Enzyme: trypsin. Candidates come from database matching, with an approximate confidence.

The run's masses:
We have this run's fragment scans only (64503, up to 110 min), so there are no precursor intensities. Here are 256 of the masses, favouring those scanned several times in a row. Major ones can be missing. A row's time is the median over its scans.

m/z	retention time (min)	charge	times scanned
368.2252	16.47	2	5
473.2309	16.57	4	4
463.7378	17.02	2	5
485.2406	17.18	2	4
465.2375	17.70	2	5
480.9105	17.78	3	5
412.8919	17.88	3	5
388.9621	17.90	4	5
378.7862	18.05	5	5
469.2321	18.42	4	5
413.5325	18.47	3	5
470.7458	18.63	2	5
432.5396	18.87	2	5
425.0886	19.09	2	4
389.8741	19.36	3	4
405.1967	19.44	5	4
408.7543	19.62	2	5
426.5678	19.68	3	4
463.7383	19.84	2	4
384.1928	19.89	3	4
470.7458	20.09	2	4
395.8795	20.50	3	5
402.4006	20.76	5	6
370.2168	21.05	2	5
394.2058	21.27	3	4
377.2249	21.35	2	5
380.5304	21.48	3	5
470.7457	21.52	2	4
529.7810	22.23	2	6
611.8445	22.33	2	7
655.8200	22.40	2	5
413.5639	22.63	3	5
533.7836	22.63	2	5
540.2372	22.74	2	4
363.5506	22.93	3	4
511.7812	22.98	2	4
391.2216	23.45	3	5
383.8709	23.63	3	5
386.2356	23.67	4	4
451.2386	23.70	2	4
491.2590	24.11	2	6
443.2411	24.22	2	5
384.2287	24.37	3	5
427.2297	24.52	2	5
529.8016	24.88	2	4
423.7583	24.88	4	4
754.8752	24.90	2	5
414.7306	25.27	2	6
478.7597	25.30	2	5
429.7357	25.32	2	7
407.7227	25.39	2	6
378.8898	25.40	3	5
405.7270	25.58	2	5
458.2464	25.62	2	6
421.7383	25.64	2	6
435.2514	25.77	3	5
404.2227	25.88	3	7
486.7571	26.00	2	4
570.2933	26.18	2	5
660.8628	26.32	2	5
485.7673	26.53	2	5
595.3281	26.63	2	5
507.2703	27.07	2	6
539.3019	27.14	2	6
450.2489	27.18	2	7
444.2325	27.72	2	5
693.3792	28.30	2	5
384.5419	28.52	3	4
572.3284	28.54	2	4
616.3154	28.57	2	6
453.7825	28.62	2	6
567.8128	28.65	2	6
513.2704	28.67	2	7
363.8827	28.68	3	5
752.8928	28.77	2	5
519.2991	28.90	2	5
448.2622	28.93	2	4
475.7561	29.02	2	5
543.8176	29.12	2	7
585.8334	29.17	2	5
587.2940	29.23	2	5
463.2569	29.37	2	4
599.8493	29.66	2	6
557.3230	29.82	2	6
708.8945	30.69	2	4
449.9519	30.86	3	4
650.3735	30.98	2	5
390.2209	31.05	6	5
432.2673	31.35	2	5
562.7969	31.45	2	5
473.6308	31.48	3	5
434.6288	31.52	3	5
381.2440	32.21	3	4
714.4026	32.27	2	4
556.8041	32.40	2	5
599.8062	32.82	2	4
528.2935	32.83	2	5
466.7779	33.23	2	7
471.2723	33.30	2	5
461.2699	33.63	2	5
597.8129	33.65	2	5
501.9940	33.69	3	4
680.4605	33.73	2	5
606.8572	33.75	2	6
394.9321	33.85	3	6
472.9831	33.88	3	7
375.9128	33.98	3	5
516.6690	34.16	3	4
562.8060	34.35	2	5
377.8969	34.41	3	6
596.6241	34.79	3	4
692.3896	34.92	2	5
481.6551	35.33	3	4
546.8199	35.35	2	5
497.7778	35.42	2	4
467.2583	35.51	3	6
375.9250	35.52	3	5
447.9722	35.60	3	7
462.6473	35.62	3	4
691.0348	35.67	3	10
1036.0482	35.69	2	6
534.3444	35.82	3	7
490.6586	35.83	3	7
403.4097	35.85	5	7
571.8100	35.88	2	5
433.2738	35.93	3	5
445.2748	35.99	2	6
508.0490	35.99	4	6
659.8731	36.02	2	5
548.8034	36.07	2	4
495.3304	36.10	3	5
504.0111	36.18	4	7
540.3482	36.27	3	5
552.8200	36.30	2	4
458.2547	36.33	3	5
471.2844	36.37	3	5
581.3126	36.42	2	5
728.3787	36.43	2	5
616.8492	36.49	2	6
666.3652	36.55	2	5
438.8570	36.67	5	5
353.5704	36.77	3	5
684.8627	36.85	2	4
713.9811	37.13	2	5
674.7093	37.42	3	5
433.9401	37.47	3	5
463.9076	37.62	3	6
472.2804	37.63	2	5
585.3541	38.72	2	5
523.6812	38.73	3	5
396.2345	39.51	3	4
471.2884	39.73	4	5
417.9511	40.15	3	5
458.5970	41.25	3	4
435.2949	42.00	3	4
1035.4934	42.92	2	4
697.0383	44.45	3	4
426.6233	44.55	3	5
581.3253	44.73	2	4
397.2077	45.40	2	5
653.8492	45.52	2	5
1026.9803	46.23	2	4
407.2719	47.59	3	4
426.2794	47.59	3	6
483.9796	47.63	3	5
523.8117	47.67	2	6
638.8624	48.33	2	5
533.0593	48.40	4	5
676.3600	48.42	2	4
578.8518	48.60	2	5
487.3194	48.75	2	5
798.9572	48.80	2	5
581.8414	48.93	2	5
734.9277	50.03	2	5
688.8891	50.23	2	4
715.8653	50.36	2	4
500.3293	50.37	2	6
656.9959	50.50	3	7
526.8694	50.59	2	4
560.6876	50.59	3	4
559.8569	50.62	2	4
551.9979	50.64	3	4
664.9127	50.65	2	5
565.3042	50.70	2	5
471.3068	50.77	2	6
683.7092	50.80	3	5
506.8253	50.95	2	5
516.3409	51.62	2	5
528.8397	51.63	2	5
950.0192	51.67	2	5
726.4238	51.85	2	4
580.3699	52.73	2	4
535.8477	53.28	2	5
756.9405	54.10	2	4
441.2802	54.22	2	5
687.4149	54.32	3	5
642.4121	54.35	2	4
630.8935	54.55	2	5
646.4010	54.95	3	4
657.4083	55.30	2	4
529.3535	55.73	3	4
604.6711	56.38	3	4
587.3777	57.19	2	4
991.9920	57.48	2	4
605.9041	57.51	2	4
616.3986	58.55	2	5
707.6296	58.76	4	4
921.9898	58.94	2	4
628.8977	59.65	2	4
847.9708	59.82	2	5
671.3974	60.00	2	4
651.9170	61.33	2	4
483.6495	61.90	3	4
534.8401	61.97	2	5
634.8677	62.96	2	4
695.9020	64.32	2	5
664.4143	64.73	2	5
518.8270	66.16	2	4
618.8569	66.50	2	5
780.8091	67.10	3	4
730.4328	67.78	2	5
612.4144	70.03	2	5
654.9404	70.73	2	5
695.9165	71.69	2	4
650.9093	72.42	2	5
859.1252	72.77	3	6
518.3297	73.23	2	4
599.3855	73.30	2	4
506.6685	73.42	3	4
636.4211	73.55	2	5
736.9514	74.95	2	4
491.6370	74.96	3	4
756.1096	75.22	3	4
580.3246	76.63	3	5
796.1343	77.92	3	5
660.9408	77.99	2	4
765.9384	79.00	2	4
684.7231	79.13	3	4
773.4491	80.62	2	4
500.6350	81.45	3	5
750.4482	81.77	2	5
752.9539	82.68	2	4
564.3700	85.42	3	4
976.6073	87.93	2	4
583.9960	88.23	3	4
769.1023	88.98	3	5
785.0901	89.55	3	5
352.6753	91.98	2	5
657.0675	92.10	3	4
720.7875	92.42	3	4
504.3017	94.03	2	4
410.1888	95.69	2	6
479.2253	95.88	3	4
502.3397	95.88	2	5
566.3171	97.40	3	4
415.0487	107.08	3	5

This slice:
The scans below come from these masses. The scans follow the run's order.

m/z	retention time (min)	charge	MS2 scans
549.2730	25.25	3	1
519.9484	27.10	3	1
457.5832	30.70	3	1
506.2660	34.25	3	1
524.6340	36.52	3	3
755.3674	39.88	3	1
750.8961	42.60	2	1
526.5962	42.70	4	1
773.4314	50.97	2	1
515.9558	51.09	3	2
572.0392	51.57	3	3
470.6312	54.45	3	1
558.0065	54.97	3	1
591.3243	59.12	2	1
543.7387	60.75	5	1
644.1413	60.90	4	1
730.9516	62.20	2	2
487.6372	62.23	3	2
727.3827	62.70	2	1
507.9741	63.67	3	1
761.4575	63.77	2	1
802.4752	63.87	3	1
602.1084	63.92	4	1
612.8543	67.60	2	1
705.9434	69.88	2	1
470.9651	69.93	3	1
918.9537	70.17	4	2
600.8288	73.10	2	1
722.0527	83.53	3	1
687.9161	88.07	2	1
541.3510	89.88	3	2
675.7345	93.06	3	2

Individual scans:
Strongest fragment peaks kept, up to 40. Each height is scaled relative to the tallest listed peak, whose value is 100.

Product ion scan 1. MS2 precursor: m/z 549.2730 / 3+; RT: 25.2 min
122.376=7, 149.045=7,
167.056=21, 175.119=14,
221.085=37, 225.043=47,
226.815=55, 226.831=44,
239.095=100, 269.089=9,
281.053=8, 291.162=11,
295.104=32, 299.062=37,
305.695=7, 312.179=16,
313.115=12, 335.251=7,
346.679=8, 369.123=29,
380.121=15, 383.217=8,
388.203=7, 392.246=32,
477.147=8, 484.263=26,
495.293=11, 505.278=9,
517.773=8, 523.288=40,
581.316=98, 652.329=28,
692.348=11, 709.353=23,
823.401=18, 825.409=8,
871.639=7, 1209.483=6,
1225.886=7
Interpreted peaks: 175.119: y1+, 312.179: y2+, 383.217: y3+, 484.263: y4+, 581.316: y5+, 291.162: y5++, 392.246: b1+, 523.288: b2+, 652.329: b3+, 709.353: b4+, 823.401: b5+, 692.348: y6-NH3+, 346.679: y6-NH3++, 505.278: b2-H2O+, 495.293: a2+
Peptide candidates:
1) (+304.21)-SMEGNNQPTAHR (confident)

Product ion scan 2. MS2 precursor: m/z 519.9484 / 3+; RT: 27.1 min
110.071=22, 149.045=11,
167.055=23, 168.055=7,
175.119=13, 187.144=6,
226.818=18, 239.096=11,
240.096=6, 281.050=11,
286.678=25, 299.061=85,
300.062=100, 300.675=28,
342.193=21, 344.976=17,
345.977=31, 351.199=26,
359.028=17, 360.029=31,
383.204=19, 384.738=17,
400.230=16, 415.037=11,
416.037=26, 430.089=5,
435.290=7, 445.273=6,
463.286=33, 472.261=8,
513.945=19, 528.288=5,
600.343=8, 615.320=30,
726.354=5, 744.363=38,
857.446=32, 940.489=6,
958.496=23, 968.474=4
Interpreted peaks: 175.119: y1+, 400.230: y3+, 528.288: y4+, 615.320: y5+, 744.363: y6+, 857.446: y7+, 958.496: y8+, 463.286: b2+, 600.343: b3+, 300.675: b3++, 351.199: b4++, 472.261: b6++, 383.204: y3-NH3+, 726.354: y6-H2O+, 940.489: y8-H2O+, 445.273: b2-H2O+, 342.193: b4-H2O++, 435.290: a2+, 513.945: prec-H2O+++, 110.071: imm(H)
Peptide candidates:
1) (+304.21)-GTHTLESQPQR (confident)

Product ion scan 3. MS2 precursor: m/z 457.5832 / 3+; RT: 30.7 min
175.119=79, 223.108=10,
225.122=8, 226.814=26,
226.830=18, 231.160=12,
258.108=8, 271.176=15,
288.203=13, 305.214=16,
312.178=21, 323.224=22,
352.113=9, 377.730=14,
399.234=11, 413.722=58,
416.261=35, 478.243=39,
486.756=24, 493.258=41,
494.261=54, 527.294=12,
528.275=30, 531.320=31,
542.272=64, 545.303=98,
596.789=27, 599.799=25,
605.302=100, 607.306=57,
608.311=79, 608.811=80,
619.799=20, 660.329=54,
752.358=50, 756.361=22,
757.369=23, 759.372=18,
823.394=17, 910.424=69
Interpreted peaks: 175.119: y1+, 288.203: y2+, 416.261: y3+, 545.303: y4+, 660.329: y5+, 823.394: y6+, 910.424: y7+, 231.160: b1++, 413.722: b4++, 478.243: b5++, 542.272: b6++, 271.176: y2-NH3+, 399.234: y3-NH3+, 527.294: y4-H2O+, 528.275: y4-NH3+, 531.320: b2-NH3+, 258.108: int(EQ), 305.214: cleaved tag
Peptide candidates:
1) (+304.21)-RSYDEQIR (confident)

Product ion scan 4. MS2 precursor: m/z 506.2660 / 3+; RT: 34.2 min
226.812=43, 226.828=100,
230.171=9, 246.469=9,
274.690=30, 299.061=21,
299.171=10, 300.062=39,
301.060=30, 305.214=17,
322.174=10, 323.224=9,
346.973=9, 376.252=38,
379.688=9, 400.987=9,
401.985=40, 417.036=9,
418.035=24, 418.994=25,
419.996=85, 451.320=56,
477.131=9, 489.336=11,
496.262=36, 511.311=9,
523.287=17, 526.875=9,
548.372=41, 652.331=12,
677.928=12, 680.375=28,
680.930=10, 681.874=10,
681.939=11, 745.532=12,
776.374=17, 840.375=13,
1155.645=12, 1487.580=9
Interpreted peaks: 451.320: y1+, 548.372: y2+, 274.690: y2++, 376.252: b1+, 523.287: b2+, 840.375: b5+, 776.374: b5-CH4SO+, 305.214: cleaved tag
Peptide candidates:
1) (+304.21)-AM(+15.99)SDDEPK(+304.21) (confident)

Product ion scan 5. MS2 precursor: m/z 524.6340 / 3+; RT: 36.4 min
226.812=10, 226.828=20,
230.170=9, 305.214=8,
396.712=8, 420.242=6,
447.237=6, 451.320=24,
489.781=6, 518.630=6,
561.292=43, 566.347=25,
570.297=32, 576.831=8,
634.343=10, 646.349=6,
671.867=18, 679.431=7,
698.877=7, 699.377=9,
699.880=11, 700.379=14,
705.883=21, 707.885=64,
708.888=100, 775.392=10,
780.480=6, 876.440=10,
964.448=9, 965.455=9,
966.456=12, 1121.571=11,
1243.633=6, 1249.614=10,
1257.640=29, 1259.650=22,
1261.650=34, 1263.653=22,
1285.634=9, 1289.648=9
Interpreted peaks: 451.320: y1+, 566.347: y2+, 679.431: y3+, 780.480: y4+, 576.831: y7++, 420.242: b1+, 396.712: b4++, 447.237: b5++, 1121.571: b7+, 561.292: b7++, 646.349: b3-NH3+, 775.392: b4-NH3+, 876.440: b5-NH3+, 518.630: prec-H2O+++, 305.214: cleaved tag
Peptide candidates:
1) (+304.21)-DRSETIDK(+304.21) (confident)

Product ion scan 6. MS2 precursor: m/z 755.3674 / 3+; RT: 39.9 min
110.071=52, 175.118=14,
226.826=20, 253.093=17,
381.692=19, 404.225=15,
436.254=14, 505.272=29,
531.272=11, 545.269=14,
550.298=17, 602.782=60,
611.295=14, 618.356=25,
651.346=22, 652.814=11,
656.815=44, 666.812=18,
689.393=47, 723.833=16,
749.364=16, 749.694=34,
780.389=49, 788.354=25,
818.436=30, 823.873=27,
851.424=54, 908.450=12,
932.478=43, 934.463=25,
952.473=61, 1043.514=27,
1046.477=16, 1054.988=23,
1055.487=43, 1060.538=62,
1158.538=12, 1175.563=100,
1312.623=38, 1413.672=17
Interpreted peaks: 175.118: y1+, 404.225: y4+, 505.272: y5+, 618.356: y6+, 689.393: y7+, 818.436: y8+, 932.478: y9+, 1060.538: y10+, 1175.563: y11+, 1312.623: y12+, 656.815: y12++, 1413.672: y13+, 436.254: b1+, 550.298: b2+, 651.346: b3+, 780.389: b4+, 851.424: b5+, 952.473: b6+, 545.269: b7++, 602.782: b8++, 666.812: b9++, 723.833: b10++, 788.354: b11++, 823.873: b12++, 1043.514: y10-NH3+, 1158.538: y11-NH3+, 934.463: b6-H2O+, 749.364: prec-H2O+++, 749.694: prec-NH3+++, 253.093: int(HD), 110.071: imm(H)
Peptide candidates:
1) (+304.21)-MNTEATHDQNEALTTGAR (confident)

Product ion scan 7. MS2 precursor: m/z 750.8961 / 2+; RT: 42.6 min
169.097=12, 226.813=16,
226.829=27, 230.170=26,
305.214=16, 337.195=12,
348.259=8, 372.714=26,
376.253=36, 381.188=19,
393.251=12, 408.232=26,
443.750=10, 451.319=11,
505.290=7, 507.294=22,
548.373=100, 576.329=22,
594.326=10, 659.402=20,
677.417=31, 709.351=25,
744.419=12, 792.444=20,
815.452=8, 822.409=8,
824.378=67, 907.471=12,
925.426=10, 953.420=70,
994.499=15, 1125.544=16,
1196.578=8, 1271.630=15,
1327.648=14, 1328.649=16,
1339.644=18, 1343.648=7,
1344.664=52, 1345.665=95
Against scan 4, this peptide measures about 16.00 Da lighter. The peaks in common include that scan's b1+, y1+ and y2+. Shifted by that mass: scan 4's b2+ to 507.294, b5+ to 824.378.
Interpreted peaks: 451.319: y1+, 548.373: y2+, 677.417: y3+, 792.444: y4+, 907.471: y5+, 994.499: y6+, 1125.544: y7+, 376.253: b1+, 507.294: b2+, 594.326: b3+, 709.351: b4+, 824.378: b5+, 953.420: b6+, 659.402: y3-H2O+, 348.259: a1+, 925.426: a6+, 305.214: cleaved tag
Peptide candidates:
1) (+304.21)-AMSDDEPK(+304.21) (confident)

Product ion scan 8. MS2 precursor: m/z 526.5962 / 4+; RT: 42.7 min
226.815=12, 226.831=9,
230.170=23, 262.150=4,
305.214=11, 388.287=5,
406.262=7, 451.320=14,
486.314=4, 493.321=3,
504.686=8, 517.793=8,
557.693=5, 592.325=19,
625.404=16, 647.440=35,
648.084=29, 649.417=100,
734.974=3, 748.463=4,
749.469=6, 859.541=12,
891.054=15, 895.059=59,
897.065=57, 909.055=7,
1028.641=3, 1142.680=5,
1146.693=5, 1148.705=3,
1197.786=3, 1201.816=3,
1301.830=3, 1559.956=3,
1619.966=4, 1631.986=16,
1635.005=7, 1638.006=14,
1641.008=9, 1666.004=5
Interpreted peaks: 451.320: y1+, 647.440: y3+, 504.686: y5+++, 406.262: b1+, 592.325: b3+, 486.314: b5+++, 305.214: cleaved tag
Peptide candidates:
1) (+304.21)-TADK(+304.21)K(+304.21)PVK(+304.21) (leaning)

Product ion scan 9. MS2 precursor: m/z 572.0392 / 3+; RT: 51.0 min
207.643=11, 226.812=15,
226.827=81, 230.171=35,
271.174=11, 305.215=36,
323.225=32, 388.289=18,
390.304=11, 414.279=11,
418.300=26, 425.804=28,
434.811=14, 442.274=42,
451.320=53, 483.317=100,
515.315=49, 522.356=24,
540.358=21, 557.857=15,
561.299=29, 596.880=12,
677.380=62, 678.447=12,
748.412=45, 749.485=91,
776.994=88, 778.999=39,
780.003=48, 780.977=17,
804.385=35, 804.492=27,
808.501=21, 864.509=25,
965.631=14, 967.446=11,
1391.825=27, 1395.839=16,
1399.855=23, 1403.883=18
Interpreted peaks: 451.320: y1+, 522.356: y2+, 678.447: y4+, 749.485: y5+, 864.509: y6+, 418.300: b1+, 425.804: b2++, 965.631: b3+, 483.317: b3++, 596.880: b6++, 390.304: a1+, 305.215: cleaved tag
Peptide candidates:
1) (+304.21)-LK(+304.21)N(+0.98)AGVAK(+304.21) (fairly confident)
2) (+304.21)-IK(+304.21)DINAK(+304.21) (doubtful)

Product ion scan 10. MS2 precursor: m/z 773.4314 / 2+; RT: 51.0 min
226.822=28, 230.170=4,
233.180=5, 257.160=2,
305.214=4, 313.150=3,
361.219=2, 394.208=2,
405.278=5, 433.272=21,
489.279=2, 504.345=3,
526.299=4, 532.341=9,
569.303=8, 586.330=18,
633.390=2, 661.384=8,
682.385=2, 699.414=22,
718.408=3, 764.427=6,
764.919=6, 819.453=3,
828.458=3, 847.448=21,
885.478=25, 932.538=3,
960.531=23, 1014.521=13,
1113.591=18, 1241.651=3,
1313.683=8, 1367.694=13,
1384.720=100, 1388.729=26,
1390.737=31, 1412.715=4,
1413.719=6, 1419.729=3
Interpreted peaks: 361.219: y3+, 489.279: y5+, 586.330: y6+, 699.414: y7+, 828.458: y8+, 885.478: y9+, 1014.521: y10+, 1113.591: y11+, 433.272: b1+, 532.341: b2+, 661.384: b3+, 718.408: b4+, 847.448: b5+, 960.531: b6+, 257.160: y2-NH3+, 569.303: y6-NH3+, 682.385: y7-NH3+, 405.278: a1+, 504.345: a2+, 633.390: a3+, 819.453: a5+, 932.538: a6+, 764.427: prec-H2O++, 764.919: prec-NH3++, 313.150: int(PGAS), 305.214: cleaved tag
Peptide candidates:
1) (+304.21)-QVEGELPGASVR (confident)

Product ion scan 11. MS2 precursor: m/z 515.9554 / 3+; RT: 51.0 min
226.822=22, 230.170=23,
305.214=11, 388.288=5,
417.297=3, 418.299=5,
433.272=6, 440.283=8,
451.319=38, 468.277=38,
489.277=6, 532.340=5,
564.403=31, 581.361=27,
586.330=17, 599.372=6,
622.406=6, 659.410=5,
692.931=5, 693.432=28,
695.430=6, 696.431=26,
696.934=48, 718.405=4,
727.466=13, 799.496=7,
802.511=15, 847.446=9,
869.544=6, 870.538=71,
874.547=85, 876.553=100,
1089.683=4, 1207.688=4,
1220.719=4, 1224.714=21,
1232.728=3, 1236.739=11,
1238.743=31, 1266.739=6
Same neutral mass as scan 10, at another charge and at about the same time. Shared peaks include that scan's b1+, b2+, b4+, b5+, y5+ and y6+.
Interpreted peaks: 489.277: y5+, 586.330: y6+, 433.272: b1+, 532.340: b2+, 718.405: b4+, 847.446: b5+, 305.214: cleaved tag
Peptide candidates:
1) (+304.21)-QVEGELPGASVR (fairly confident)

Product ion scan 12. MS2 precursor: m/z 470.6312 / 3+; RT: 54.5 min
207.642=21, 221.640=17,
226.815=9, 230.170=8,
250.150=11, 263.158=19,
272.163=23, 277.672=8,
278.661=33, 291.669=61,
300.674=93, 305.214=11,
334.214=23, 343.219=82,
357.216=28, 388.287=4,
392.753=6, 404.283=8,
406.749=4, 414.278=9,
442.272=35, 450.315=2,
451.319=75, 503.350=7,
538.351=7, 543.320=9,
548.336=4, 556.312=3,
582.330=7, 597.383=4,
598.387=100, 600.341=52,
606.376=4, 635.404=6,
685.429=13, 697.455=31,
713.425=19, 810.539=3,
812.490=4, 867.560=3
Interpreted peaks: 451.319: y1+, 598.387: y2+, 697.455: y3+, 810.539: y4+, 867.560: y5+, 442.272: b1+, 221.640: b1++, 543.320: b2+, 272.163: b2++, 600.341: b3+, 300.674: b3++, 713.425: b4+, 357.216: b4++, 812.490: b5+, 406.749: b5++, 263.158: b2-H2O++, 582.330: b3-H2O+, 291.669: b3-H2O++, 414.278: a1+, 685.429: a4+, 305.214: cleaved tag
Peptide candidates:
1) (+304.21)-HTGIVFK(+304.21) (confident)

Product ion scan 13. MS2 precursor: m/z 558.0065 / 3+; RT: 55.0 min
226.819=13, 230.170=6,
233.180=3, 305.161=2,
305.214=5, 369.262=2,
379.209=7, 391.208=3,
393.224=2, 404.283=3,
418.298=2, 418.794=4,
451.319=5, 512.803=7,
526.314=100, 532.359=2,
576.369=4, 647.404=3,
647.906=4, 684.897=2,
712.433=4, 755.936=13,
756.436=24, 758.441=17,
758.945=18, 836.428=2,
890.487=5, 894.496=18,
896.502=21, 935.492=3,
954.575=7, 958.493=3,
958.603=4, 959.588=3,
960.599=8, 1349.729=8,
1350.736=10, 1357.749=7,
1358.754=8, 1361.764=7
Interpreted peaks: 379.209: y3+, 836.428: y7+, 935.492: y8+, 369.262: b1++, 418.794: b2++, 532.359: b4++, 647.404: b6++, 712.433: b7-NH3++, 305.214: cleaved tag, 647.906: b6++ isotope
Peptide candidates:
1) (+304.21)-K(+304.21)VLNTEFGR (fairly confident)

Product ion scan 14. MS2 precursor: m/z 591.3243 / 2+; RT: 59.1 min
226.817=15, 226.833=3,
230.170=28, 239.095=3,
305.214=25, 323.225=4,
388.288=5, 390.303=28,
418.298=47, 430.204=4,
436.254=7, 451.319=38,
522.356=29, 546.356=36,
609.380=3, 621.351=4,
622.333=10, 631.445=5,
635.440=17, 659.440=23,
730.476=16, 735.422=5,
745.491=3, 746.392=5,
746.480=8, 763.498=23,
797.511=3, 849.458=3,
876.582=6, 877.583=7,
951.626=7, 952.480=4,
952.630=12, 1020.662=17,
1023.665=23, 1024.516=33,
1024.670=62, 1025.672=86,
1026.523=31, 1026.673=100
Interpreted peaks: 746.392: y6+, 436.254: b1+, 622.333: b2+, 735.422: b3+, 849.458: b4+, 430.204: y4-NH3+, 305.214: cleaved tag
Peptide candidates:
1) (+304.21)-MWINSAR (fairly confident)

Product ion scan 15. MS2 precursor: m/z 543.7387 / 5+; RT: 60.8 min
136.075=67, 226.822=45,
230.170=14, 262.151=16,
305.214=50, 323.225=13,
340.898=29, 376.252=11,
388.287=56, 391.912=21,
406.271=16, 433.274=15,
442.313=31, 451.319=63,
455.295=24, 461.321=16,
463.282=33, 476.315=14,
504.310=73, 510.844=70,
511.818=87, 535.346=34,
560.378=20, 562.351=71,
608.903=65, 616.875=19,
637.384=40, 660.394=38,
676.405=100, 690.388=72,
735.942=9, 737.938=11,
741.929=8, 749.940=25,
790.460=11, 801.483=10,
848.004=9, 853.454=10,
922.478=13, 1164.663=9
Interpreted peaks: 451.319: y1+, 442.313: y2++, 510.844: y3++, 340.898: y3+++, 560.378: y4++, 608.903: y5++, 406.271: y5+++, 455.295: y6+++, 463.282: b2+, 562.351: b3+, 676.405: b7++, 749.940: b8++, 848.004: b10++, 790.460: int(LEK(+304.21)D), 305.214: cleaved tag
Peptide candidates:
1) (+304.21)-SAVLEK(+304.21)DFPVHK(+304.21)K(+304.21) (confident)
Likely also present: (+304.21)-AGAWYSYK(+304.21)GEK(+304.21), 4+, precursor 543.81. Ions: 433.274: b2+, 504.310: b3+, 637.384: y3+, 690.388: b4+, 853.454: b5+

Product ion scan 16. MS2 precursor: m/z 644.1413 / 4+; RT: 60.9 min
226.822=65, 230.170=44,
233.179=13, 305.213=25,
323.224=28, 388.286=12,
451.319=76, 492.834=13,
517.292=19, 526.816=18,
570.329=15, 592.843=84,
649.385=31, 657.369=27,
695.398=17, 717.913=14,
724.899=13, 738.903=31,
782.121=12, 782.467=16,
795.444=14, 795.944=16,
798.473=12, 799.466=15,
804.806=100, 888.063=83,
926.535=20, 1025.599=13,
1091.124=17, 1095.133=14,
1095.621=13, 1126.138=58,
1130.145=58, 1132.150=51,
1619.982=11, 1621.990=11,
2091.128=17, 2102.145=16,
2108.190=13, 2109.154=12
Interpreted peaks: 451.319: y1+, 492.834: y3++, 526.816: b4++, 657.369: b6++, 738.903: b7++, 795.444: b8++, 305.213: cleaved tag, 795.944: b8++ isotope
Peptide candidates:
1) (+304.21)-EK(+304.21)GEFNYLTK(+304.21)K(+304.21) (confident)

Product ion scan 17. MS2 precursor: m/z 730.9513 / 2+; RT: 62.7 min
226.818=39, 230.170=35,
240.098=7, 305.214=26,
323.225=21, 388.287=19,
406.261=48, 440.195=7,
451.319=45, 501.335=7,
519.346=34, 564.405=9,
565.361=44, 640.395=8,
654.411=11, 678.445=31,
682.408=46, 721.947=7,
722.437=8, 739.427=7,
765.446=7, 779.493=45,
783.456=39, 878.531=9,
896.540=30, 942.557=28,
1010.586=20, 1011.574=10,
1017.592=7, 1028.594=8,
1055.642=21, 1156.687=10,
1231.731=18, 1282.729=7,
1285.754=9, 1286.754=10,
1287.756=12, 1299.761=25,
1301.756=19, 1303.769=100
Interpreted peaks: 451.319: y1+, 565.361: y2+, 678.445: y3+, 779.493: y4+, 942.557: y5+, 1055.642: y6+, 406.261: b1+, 519.346: b2+, 682.408: b3+, 783.456: b4+, 896.540: b5+, 1010.586: b6+, 501.335: b2-H2O+, 765.446: b4-H2O+, 878.531: b5-H2O+, 654.411: a3+, 721.947: prec-H2O++, 722.437: prec-NH3++, 305.214: cleaved tag
Peptide candidates:
1) (+304.21)-TLYTLNK(+304.21) (confident)

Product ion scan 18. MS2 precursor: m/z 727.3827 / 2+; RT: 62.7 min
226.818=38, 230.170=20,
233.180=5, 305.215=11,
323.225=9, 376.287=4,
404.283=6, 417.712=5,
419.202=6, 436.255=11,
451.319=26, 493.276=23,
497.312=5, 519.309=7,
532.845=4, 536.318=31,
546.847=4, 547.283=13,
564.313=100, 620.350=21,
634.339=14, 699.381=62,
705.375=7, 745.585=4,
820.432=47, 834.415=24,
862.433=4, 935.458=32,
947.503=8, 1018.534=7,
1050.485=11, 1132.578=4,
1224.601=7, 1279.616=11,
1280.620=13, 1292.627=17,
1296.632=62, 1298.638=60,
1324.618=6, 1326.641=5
Interpreted peaks: 620.350: y5+, 820.432: y7+, 935.458: y8+, 1050.485: y9+, 404.283: b1+, 519.309: b2+, 634.339: b3+, 705.375: b4+, 834.415: b5+, 947.503: b6+, 1018.534: b7+, 1132.578: b8+, 419.202: y3-NH3+, 376.287: a1+, 305.215: cleaved tag
Peptide candidates:
1) (+304.21)-VDDAELANFR (confident)

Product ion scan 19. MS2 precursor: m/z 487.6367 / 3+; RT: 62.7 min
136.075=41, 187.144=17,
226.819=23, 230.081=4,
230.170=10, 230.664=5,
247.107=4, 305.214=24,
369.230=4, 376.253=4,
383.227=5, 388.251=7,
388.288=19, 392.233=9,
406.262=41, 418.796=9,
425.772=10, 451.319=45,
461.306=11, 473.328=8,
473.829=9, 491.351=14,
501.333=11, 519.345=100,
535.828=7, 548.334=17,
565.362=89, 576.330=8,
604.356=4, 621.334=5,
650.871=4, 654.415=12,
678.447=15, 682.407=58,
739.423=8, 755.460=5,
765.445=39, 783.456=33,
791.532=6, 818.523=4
Same neutral mass as scan 17, at another charge and at about the same time. The peaks in common include scan 17's b1+, b2+, b3+, b4+, y1+, y2+ and y3+.
Interpreted peaks: 451.319: y1+, 565.362: y2+, 678.447: y3+, 406.262: b1+, 519.345: b2+, 682.407: b3+, 783.456: b4+, 548.334: y2-NH3+, 501.333: b2-H2O+, 765.445: b4-H2O+, 491.351: a2+, 654.415: a3+, 755.460: a4+, 136.075: imm(Y), 305.214: cleaved tag
Peptide candidates:
1) (+304.21)-TLYTLNK(+304.21) (confident)

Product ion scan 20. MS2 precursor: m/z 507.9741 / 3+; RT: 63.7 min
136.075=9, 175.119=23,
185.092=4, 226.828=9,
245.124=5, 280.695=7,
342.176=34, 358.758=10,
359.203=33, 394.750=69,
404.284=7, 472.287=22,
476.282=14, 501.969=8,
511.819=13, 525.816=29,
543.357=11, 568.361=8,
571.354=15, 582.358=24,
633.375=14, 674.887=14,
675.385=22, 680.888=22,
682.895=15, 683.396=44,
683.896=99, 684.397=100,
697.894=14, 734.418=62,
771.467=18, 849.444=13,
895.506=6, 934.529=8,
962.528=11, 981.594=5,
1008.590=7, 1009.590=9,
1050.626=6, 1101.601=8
Interpreted peaks: 175.119: y1+, 359.203: y3+, 472.287: y4+, 571.354: y5+, 734.418: y6+, 849.444: y7+, 962.528: y8+, 404.284: b1+, 280.695: b2++, 394.750: b4++, 476.282: b5++, 1050.626: b6+, 525.816: b6++, 582.358: b7++, 245.124: y2-NH3+, 342.176: y3-NH3+, 1101.601: y9-NH3+, 543.357: b2-NH3+, 771.467: b4-NH3+, 934.529: b5-NH3+, 501.969: prec-H2O+++, 185.092: int(PS), 136.075: imm(Y)
Peptide candidates:
1) (+304.21)-VRLDYVIPSR (confident)

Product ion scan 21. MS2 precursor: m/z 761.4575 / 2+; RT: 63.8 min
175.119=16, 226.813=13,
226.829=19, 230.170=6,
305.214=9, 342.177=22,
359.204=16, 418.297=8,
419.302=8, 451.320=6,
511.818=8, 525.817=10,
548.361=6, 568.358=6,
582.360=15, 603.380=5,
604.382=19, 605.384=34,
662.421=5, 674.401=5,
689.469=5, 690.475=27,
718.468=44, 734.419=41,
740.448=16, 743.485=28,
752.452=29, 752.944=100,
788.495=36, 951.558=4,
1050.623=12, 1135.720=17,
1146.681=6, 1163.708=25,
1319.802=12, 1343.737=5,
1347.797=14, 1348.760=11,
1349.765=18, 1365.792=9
Same neutral mass as scan 20, at another charge and at about the same time. Shared peaks include that scan's b6+, b6++, b7++, y1+, y3+ and y6+.
Interpreted peaks: 175.119: y1+, 359.204: y3+, 734.419: y6+, 788.495: b4+, 951.558: b5+, 1050.623: b6+, 525.817: b6++, 1163.708: b7+, 582.360: b7++, 1347.797: b9+, 674.401: b9++, 342.177: y3-NH3+, 1146.681: b7-NH3+, 1135.720: a7+, 1319.802: a9+, 752.452: prec-H2O++, 752.944: prec-NH3++, 305.214: cleaved tag
Peptide candidates:
1) (+304.21)-VRLDYVIPSR (confident)

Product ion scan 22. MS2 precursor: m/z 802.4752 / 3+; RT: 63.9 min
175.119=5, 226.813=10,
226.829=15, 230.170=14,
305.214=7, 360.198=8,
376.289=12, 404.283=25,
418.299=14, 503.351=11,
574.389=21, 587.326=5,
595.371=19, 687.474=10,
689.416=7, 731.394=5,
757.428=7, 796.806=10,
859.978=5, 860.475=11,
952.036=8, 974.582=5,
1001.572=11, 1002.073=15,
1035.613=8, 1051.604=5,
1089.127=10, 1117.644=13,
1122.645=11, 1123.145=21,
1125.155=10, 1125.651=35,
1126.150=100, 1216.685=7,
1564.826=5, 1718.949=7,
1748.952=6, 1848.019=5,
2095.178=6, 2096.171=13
Interpreted peaks: 175.119: y1+, 360.198: y3+, 587.326: y5+, 757.428: y7+, 595.371: y8++, 1718.949: y14+, 859.978: y14++, 952.036: y16++, 1001.572: y17++, 404.283: b1+, 503.351: b2+, 574.389: b3+, 687.474: b4+, 1216.685: b10+, 376.289: a1+, 796.806: prec-NH3+++, 305.214: cleaved tag, 1002.073: y17++ isotope
Peptide candidates:
1) (+304.21)-VVALGSAAQDK(+304.21)GLQVGQR (confident)

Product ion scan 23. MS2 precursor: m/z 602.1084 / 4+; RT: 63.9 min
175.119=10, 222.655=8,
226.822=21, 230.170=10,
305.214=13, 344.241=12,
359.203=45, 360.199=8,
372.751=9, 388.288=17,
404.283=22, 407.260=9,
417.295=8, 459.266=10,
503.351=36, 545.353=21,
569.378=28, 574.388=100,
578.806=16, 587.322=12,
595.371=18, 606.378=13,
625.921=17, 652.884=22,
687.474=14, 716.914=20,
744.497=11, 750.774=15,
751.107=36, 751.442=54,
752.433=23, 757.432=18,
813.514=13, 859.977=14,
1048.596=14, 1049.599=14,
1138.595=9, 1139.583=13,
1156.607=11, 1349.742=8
Same neutral mass as scan 22, at another charge and at about the same time. Recurring here: scan 22's b3+, b4+, y1+, y3+, y5+, y7+, y8++ and y14++.
Interpreted peaks: 175.119: y1+, 360.199: y3+, 459.266: y4+, 587.322: y5+, 757.432: y7+, 595.371: y8++, 652.884: y9++, 716.914: y10++, 752.433: y11++, 859.977: y14++, 404.283: b1+, 503.351: b2+, 574.388: b3+, 687.474: b4+, 744.497: b5+, 813.514: b6-H2O+, 305.214: cleaved tag
Peptide candidates:
1) (+304.21)-VVALGSAAQDK(+304.21)GLQVGQR (confident)

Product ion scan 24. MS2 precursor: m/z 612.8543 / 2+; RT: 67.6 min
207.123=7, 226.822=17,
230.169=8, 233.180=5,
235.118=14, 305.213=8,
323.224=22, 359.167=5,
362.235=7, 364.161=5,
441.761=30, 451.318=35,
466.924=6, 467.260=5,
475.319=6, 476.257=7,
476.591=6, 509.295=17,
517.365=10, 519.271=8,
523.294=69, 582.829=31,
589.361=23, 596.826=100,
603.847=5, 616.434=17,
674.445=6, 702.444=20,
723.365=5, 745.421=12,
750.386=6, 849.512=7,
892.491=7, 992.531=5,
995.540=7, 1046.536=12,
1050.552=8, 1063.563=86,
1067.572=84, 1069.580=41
Interpreted peaks: 750.386: y6+, 362.235: b1+, 475.319: b2+, 589.361: b3+, 702.444: b4+, 849.512: b5+, 359.167: y3-NH3+, 674.445: a4+, 603.847: prec-H2O++, 305.213: cleaved tag
Peptide candidates:
1) (+304.21)-GLNIFNSR (fairly confident)

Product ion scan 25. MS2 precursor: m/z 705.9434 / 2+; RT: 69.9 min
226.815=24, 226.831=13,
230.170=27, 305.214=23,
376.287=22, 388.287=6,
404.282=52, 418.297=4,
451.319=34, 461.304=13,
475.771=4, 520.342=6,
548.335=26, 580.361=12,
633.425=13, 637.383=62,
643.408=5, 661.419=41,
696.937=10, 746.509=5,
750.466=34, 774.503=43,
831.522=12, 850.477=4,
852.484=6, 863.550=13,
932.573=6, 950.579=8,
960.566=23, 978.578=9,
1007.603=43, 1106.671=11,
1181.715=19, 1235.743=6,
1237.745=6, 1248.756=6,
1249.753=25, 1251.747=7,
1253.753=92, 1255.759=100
Interpreted peaks: 451.319: y1+, 580.361: y2+, 637.383: y3+, 750.466: y4+, 863.550: y5+, 950.579: y6+, 1007.603: y7+, 404.282: b1+, 461.304: b2+, 548.335: b3+, 661.419: b4+, 774.503: b5+, 831.522: b6+, 960.566: b7+, 932.573: y6-H2O+, 643.408: b4-H2O+, 376.287: a1+, 520.342: a3+, 633.425: a4+, 746.509: a5+, 696.937: prec-H2O++, 305.214: cleaved tag
Peptide candidates:
1) (+304.21)-VGSLLGEK(+304.21) (confident)

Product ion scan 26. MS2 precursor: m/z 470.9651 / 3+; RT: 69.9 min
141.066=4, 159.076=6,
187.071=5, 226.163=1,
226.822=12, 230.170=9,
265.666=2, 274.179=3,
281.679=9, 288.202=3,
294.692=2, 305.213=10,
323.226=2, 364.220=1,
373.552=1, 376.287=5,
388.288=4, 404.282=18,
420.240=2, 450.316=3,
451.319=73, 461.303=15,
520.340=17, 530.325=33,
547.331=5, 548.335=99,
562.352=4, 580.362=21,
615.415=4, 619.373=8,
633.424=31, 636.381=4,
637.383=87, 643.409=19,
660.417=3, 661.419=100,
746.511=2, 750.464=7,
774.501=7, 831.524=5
Same neutral mass as scan 25, at another charge and at about the same time. Shared peaks include that scan's b3+, b4+, b5+, b6+, y1+, y2+, y3+ and y4+.
Interpreted peaks: 451.319: y1+, 226.163: y1++, 580.362: y2+, 637.383: y3+, 750.464: y4+, 404.282: b1+, 461.303: b2+, 548.335: b3+, 661.419: b4+, 774.501: b5+, 831.524: b6+, 562.352: y2-H2O+, 281.679: y2-H2O++, 619.373: y3-H2O+, 530.325: b3-H2O+, 643.409: b4-H2O+, 376.287: a1+, 520.340: a3+, 633.424: a4+, 746.511: a5+, 159.076: int(GE-CO), 187.071: int(GE), 305.213: cleaved tag
Peptide candidates:
1) (+304.21)-VGSLLGEK(+304.21) (confident)

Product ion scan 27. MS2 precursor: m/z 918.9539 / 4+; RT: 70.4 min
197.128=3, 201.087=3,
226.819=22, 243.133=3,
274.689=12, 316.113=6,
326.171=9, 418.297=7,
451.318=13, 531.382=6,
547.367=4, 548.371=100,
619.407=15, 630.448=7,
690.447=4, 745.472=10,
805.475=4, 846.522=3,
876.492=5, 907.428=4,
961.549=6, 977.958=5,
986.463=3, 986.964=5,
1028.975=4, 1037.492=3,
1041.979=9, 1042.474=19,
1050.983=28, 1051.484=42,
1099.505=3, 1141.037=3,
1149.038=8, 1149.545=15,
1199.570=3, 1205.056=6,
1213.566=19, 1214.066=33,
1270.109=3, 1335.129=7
Interpreted peaks: 451.318: y1+, 548.371: y2+, 274.689: y2++, 619.407: y3+, 690.447: y4+, 805.475: y5+, 1214.066: y20++, 418.297: b1+, 531.382: b2+, 630.448: b3+, 745.472: b4+, 846.522: b5+, 961.549: b6+, 907.428: b14++, 986.463: b16++, 1050.983: b17++, 1099.505: b18++, 1149.038: b19++, 1213.566: b20++, 1270.109: b21++, 977.958: b16-NH3++, 1041.979: b17-H2O++, 1042.474: b17-NH3++, 1205.056: b20-NH3++, 197.128: int(PV), 201.087: int(EA), 243.133: int(EI), 316.113: int(AED), 326.171: int(EPV), 986.964: b16++ isotope, 1051.484: b17++ isotope, 1149.545: b19++ isotope
Peptide candidates:
1) (+304.21)-LLVDTN(+0.98)GNNGEDHEGTEPVEIEAEDAAPK(+304.21) (fairly confident)
2) (+304.21)-LLVDTNGNN(+0.98)GEDHEGTEPVEIEAEDAAPK(+304.21) (doubtful)

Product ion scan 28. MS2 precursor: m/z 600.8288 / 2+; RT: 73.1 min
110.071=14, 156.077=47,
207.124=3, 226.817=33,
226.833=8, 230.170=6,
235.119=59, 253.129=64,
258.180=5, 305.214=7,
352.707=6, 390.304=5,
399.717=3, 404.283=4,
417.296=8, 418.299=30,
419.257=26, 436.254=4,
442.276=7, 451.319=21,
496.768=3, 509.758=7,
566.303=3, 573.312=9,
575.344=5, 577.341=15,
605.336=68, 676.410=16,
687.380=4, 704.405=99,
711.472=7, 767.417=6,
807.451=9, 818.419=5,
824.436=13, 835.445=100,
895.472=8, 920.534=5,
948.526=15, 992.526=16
Interpreted peaks: 156.077: y1+, 253.129: y2+, 419.257: b1+, 605.336: b2+, 704.405: b3+, 835.445: b4+, 948.526: b5+, 235.119: y2-H2O+, 687.380: b3-NH3+, 818.419: b4-NH3+, 577.341: a2+, 676.410: a3+, 807.451: a4+, 920.534: a5+, 110.071: imm(H), 305.214: cleaved tag
Peptide candidates:
1) (+304.21)-NWVMIPH (confident)

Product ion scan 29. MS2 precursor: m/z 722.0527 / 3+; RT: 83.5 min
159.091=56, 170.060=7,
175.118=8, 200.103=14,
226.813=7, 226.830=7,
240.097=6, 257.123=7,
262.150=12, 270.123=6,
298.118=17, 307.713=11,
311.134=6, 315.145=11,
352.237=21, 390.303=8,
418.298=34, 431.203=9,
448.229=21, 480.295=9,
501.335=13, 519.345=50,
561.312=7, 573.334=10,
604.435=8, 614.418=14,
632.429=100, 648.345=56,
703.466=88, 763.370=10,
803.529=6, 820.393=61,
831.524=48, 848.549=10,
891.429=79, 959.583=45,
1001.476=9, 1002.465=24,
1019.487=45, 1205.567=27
Interpreted peaks: 175.118: y1+, 262.150: y2+, 448.229: y3+, 561.312: y4+, 648.345: y5+, 763.370: y6+, 820.393: y7+, 891.429: y8+, 1019.487: y9+, 1205.567: y10+, 418.298: b1+, 519.345: b2+, 632.429: b3+, 703.466: b4+, 831.524: b5+, 959.583: b6+, 431.203: y3-NH3+, 1001.476: y9-H2O+, 1002.465: y9-NH3+, 501.335: b2-H2O+, 614.418: b3-H2O+, 390.303: a1+, 604.435: a3+, 803.529: a5+, 200.103: int(AQ), 257.123: int(QQ), 315.145: int(QW), 159.091: imm(W)
Peptide candidates:
1) (+304.21)-ITLAQQWQAGDSIWSR (confident)

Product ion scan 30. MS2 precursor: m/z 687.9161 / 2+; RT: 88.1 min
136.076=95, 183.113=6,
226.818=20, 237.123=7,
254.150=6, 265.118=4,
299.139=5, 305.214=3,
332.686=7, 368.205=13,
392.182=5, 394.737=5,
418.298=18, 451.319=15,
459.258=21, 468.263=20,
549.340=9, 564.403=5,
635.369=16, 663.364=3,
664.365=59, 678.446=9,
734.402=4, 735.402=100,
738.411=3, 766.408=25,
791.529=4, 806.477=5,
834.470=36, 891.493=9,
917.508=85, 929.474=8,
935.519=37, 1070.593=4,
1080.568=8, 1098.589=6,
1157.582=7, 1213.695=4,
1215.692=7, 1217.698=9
Interpreted peaks: -
Peptide candidates: unknown
Some peaks fit a peptide that may have been co-isolated: (+304.21)-GTTAMYLDLINIK(+304.21), 3+, precursor 687.73. Ions: 451.319: y1+, 564.403: y2+, 635.369: b4+, 678.446: y3+, 766.408: b5+, 791.529: y4+, 929.474: b6+, 1157.582: b8+

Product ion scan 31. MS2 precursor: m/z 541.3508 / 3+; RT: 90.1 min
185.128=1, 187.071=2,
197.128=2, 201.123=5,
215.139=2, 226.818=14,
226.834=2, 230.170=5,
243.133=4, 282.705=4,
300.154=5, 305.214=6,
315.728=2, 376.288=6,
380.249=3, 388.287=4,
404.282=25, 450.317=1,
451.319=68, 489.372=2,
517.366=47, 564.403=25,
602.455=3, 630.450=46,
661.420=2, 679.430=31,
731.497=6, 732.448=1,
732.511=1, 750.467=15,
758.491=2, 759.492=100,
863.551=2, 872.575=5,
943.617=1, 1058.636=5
Interpreted peaks: 451.319: y1+, 564.403: y2+, 282.705: y2++, 679.430: y3+, 750.467: y4+, 863.551: y5+, 404.282: b1+, 517.366: b2+, 630.450: b3+, 759.492: b4+, 872.575: b5+, 943.617: b6+, 1058.636: b7+, 661.420: y3-H2O+, 376.288: a1+, 489.372: a2+, 602.455: a3+, 731.497: a4+, 185.128: int(IA), 187.071: int(AD), 215.139: int(LE-CO), 243.133: int(LE), 300.154: int(IAD), 305.214: cleaved tag
Peptide candidates:
1) (+304.21)-VLLEIADLK(+304.21) (confident)

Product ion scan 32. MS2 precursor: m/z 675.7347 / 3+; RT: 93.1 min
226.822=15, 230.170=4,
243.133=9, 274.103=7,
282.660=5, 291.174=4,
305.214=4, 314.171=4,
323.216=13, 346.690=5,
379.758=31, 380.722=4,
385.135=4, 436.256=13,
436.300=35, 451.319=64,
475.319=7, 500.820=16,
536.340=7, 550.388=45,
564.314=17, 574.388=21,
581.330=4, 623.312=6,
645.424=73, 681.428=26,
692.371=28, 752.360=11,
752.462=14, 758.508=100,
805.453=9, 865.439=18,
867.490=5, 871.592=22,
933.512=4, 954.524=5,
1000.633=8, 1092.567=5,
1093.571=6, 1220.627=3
Interpreted peaks: 451.319: y1+, 550.388: y2+, 681.428: y3+, 752.462: y4+, 867.490: y5+, 954.524: y6+, 475.319: b2+, 574.388: b3+, 645.424: b4+, 758.508: b5+, 871.592: b6+, 1000.633: b7+, 243.133: int(IE), 274.103: int(ASD), 314.171: int(IEA), 305.214: cleaved tag
Peptide candidates:
1) (+304.21)-GLVALIEASDAMVK(+304.21) (confident)
Likely also present: (+304.21)-MQQLQNIIETAFER, 3+, precursor 675.70. Ions: 564.314: b2+, 623.312: y5+, 692.371: b3+, 752.360: y6+, 805.453: b4+, 865.439: y7+, 933.512: b5+, 1092.567: y9+, 1220.627: y10+

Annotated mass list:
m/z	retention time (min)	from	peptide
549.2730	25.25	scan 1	(+304.21)-SMEGNNQPTAHR
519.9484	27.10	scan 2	(+304.21)-GTHTLESQPQR
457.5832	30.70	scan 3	(+304.21)-RSYDEQIR
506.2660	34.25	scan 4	(+304.21)-AM(+15.99)SDDEPK(+304.21)
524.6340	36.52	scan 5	(+304.21)-DRSETIDK(+304.21)
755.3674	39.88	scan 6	(+304.21)-MNTEATHDQNEALTTGAR
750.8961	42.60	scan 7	(+304.21)-AMSDDEPK(+304.21)
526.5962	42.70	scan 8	(+304.21)-TADK(+304.21)K(+304.21)PVK(+304.21) (uncertain)
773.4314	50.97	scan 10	(+304.21)-QVEGELPGASVR
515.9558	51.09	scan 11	(+304.21)-QVEGELPGASVR
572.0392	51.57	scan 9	(+304.21)-LK(+304.21)N(+0.98)AGVAK(+304.21)
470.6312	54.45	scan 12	(+304.21)-HTGIVFK(+304.21)
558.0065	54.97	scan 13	(+304.21)-K(+304.21)VLNTEFGR
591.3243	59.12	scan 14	(+304.21)-MWINSAR
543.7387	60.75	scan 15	(+304.21)-SAVLEK(+304.21)DFPVHK(+304.21)K(+304.21)
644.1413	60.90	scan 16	(+304.21)-EK(+304.21)GEFNYLTK(+304.21)K(+304.21)
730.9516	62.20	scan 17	(+304.21)-TLYTLNK(+304.21)
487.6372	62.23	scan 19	(+304.21)-TLYTLNK(+304.21)
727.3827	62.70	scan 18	(+304.21)-VDDAELANFR
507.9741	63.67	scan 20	(+304.21)-VRLDYVIPSR
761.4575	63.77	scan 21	(+304.21)-VRLDYVIPSR
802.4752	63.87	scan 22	(+304.21)-VVALGSAAQDK(+304.21)GLQVGQR
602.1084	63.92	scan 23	(+304.21)-VVALGSAAQDK(+304.21)GLQVGQR
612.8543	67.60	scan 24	(+304.21)-GLNIFNSR
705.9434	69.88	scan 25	(+304.21)-VGSLLGEK(+304.21)
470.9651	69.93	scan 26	(+304.21)-VGSLLGEK(+304.21)
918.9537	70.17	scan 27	(+304.21)-LLVDTN(+0.98)GNNGEDHEGTEPVEIEAEDAAPK(+304.21) (site uncertain)
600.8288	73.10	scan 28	(+304.21)-NWVMIPH
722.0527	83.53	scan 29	(+304.21)-ITLAQQWQAGDSIWSR
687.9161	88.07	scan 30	unknown
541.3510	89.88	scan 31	(+304.21)-VLLEIADLK(+304.21)
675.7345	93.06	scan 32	(+304.21)-GLVALIEASDAMVK(+304.21)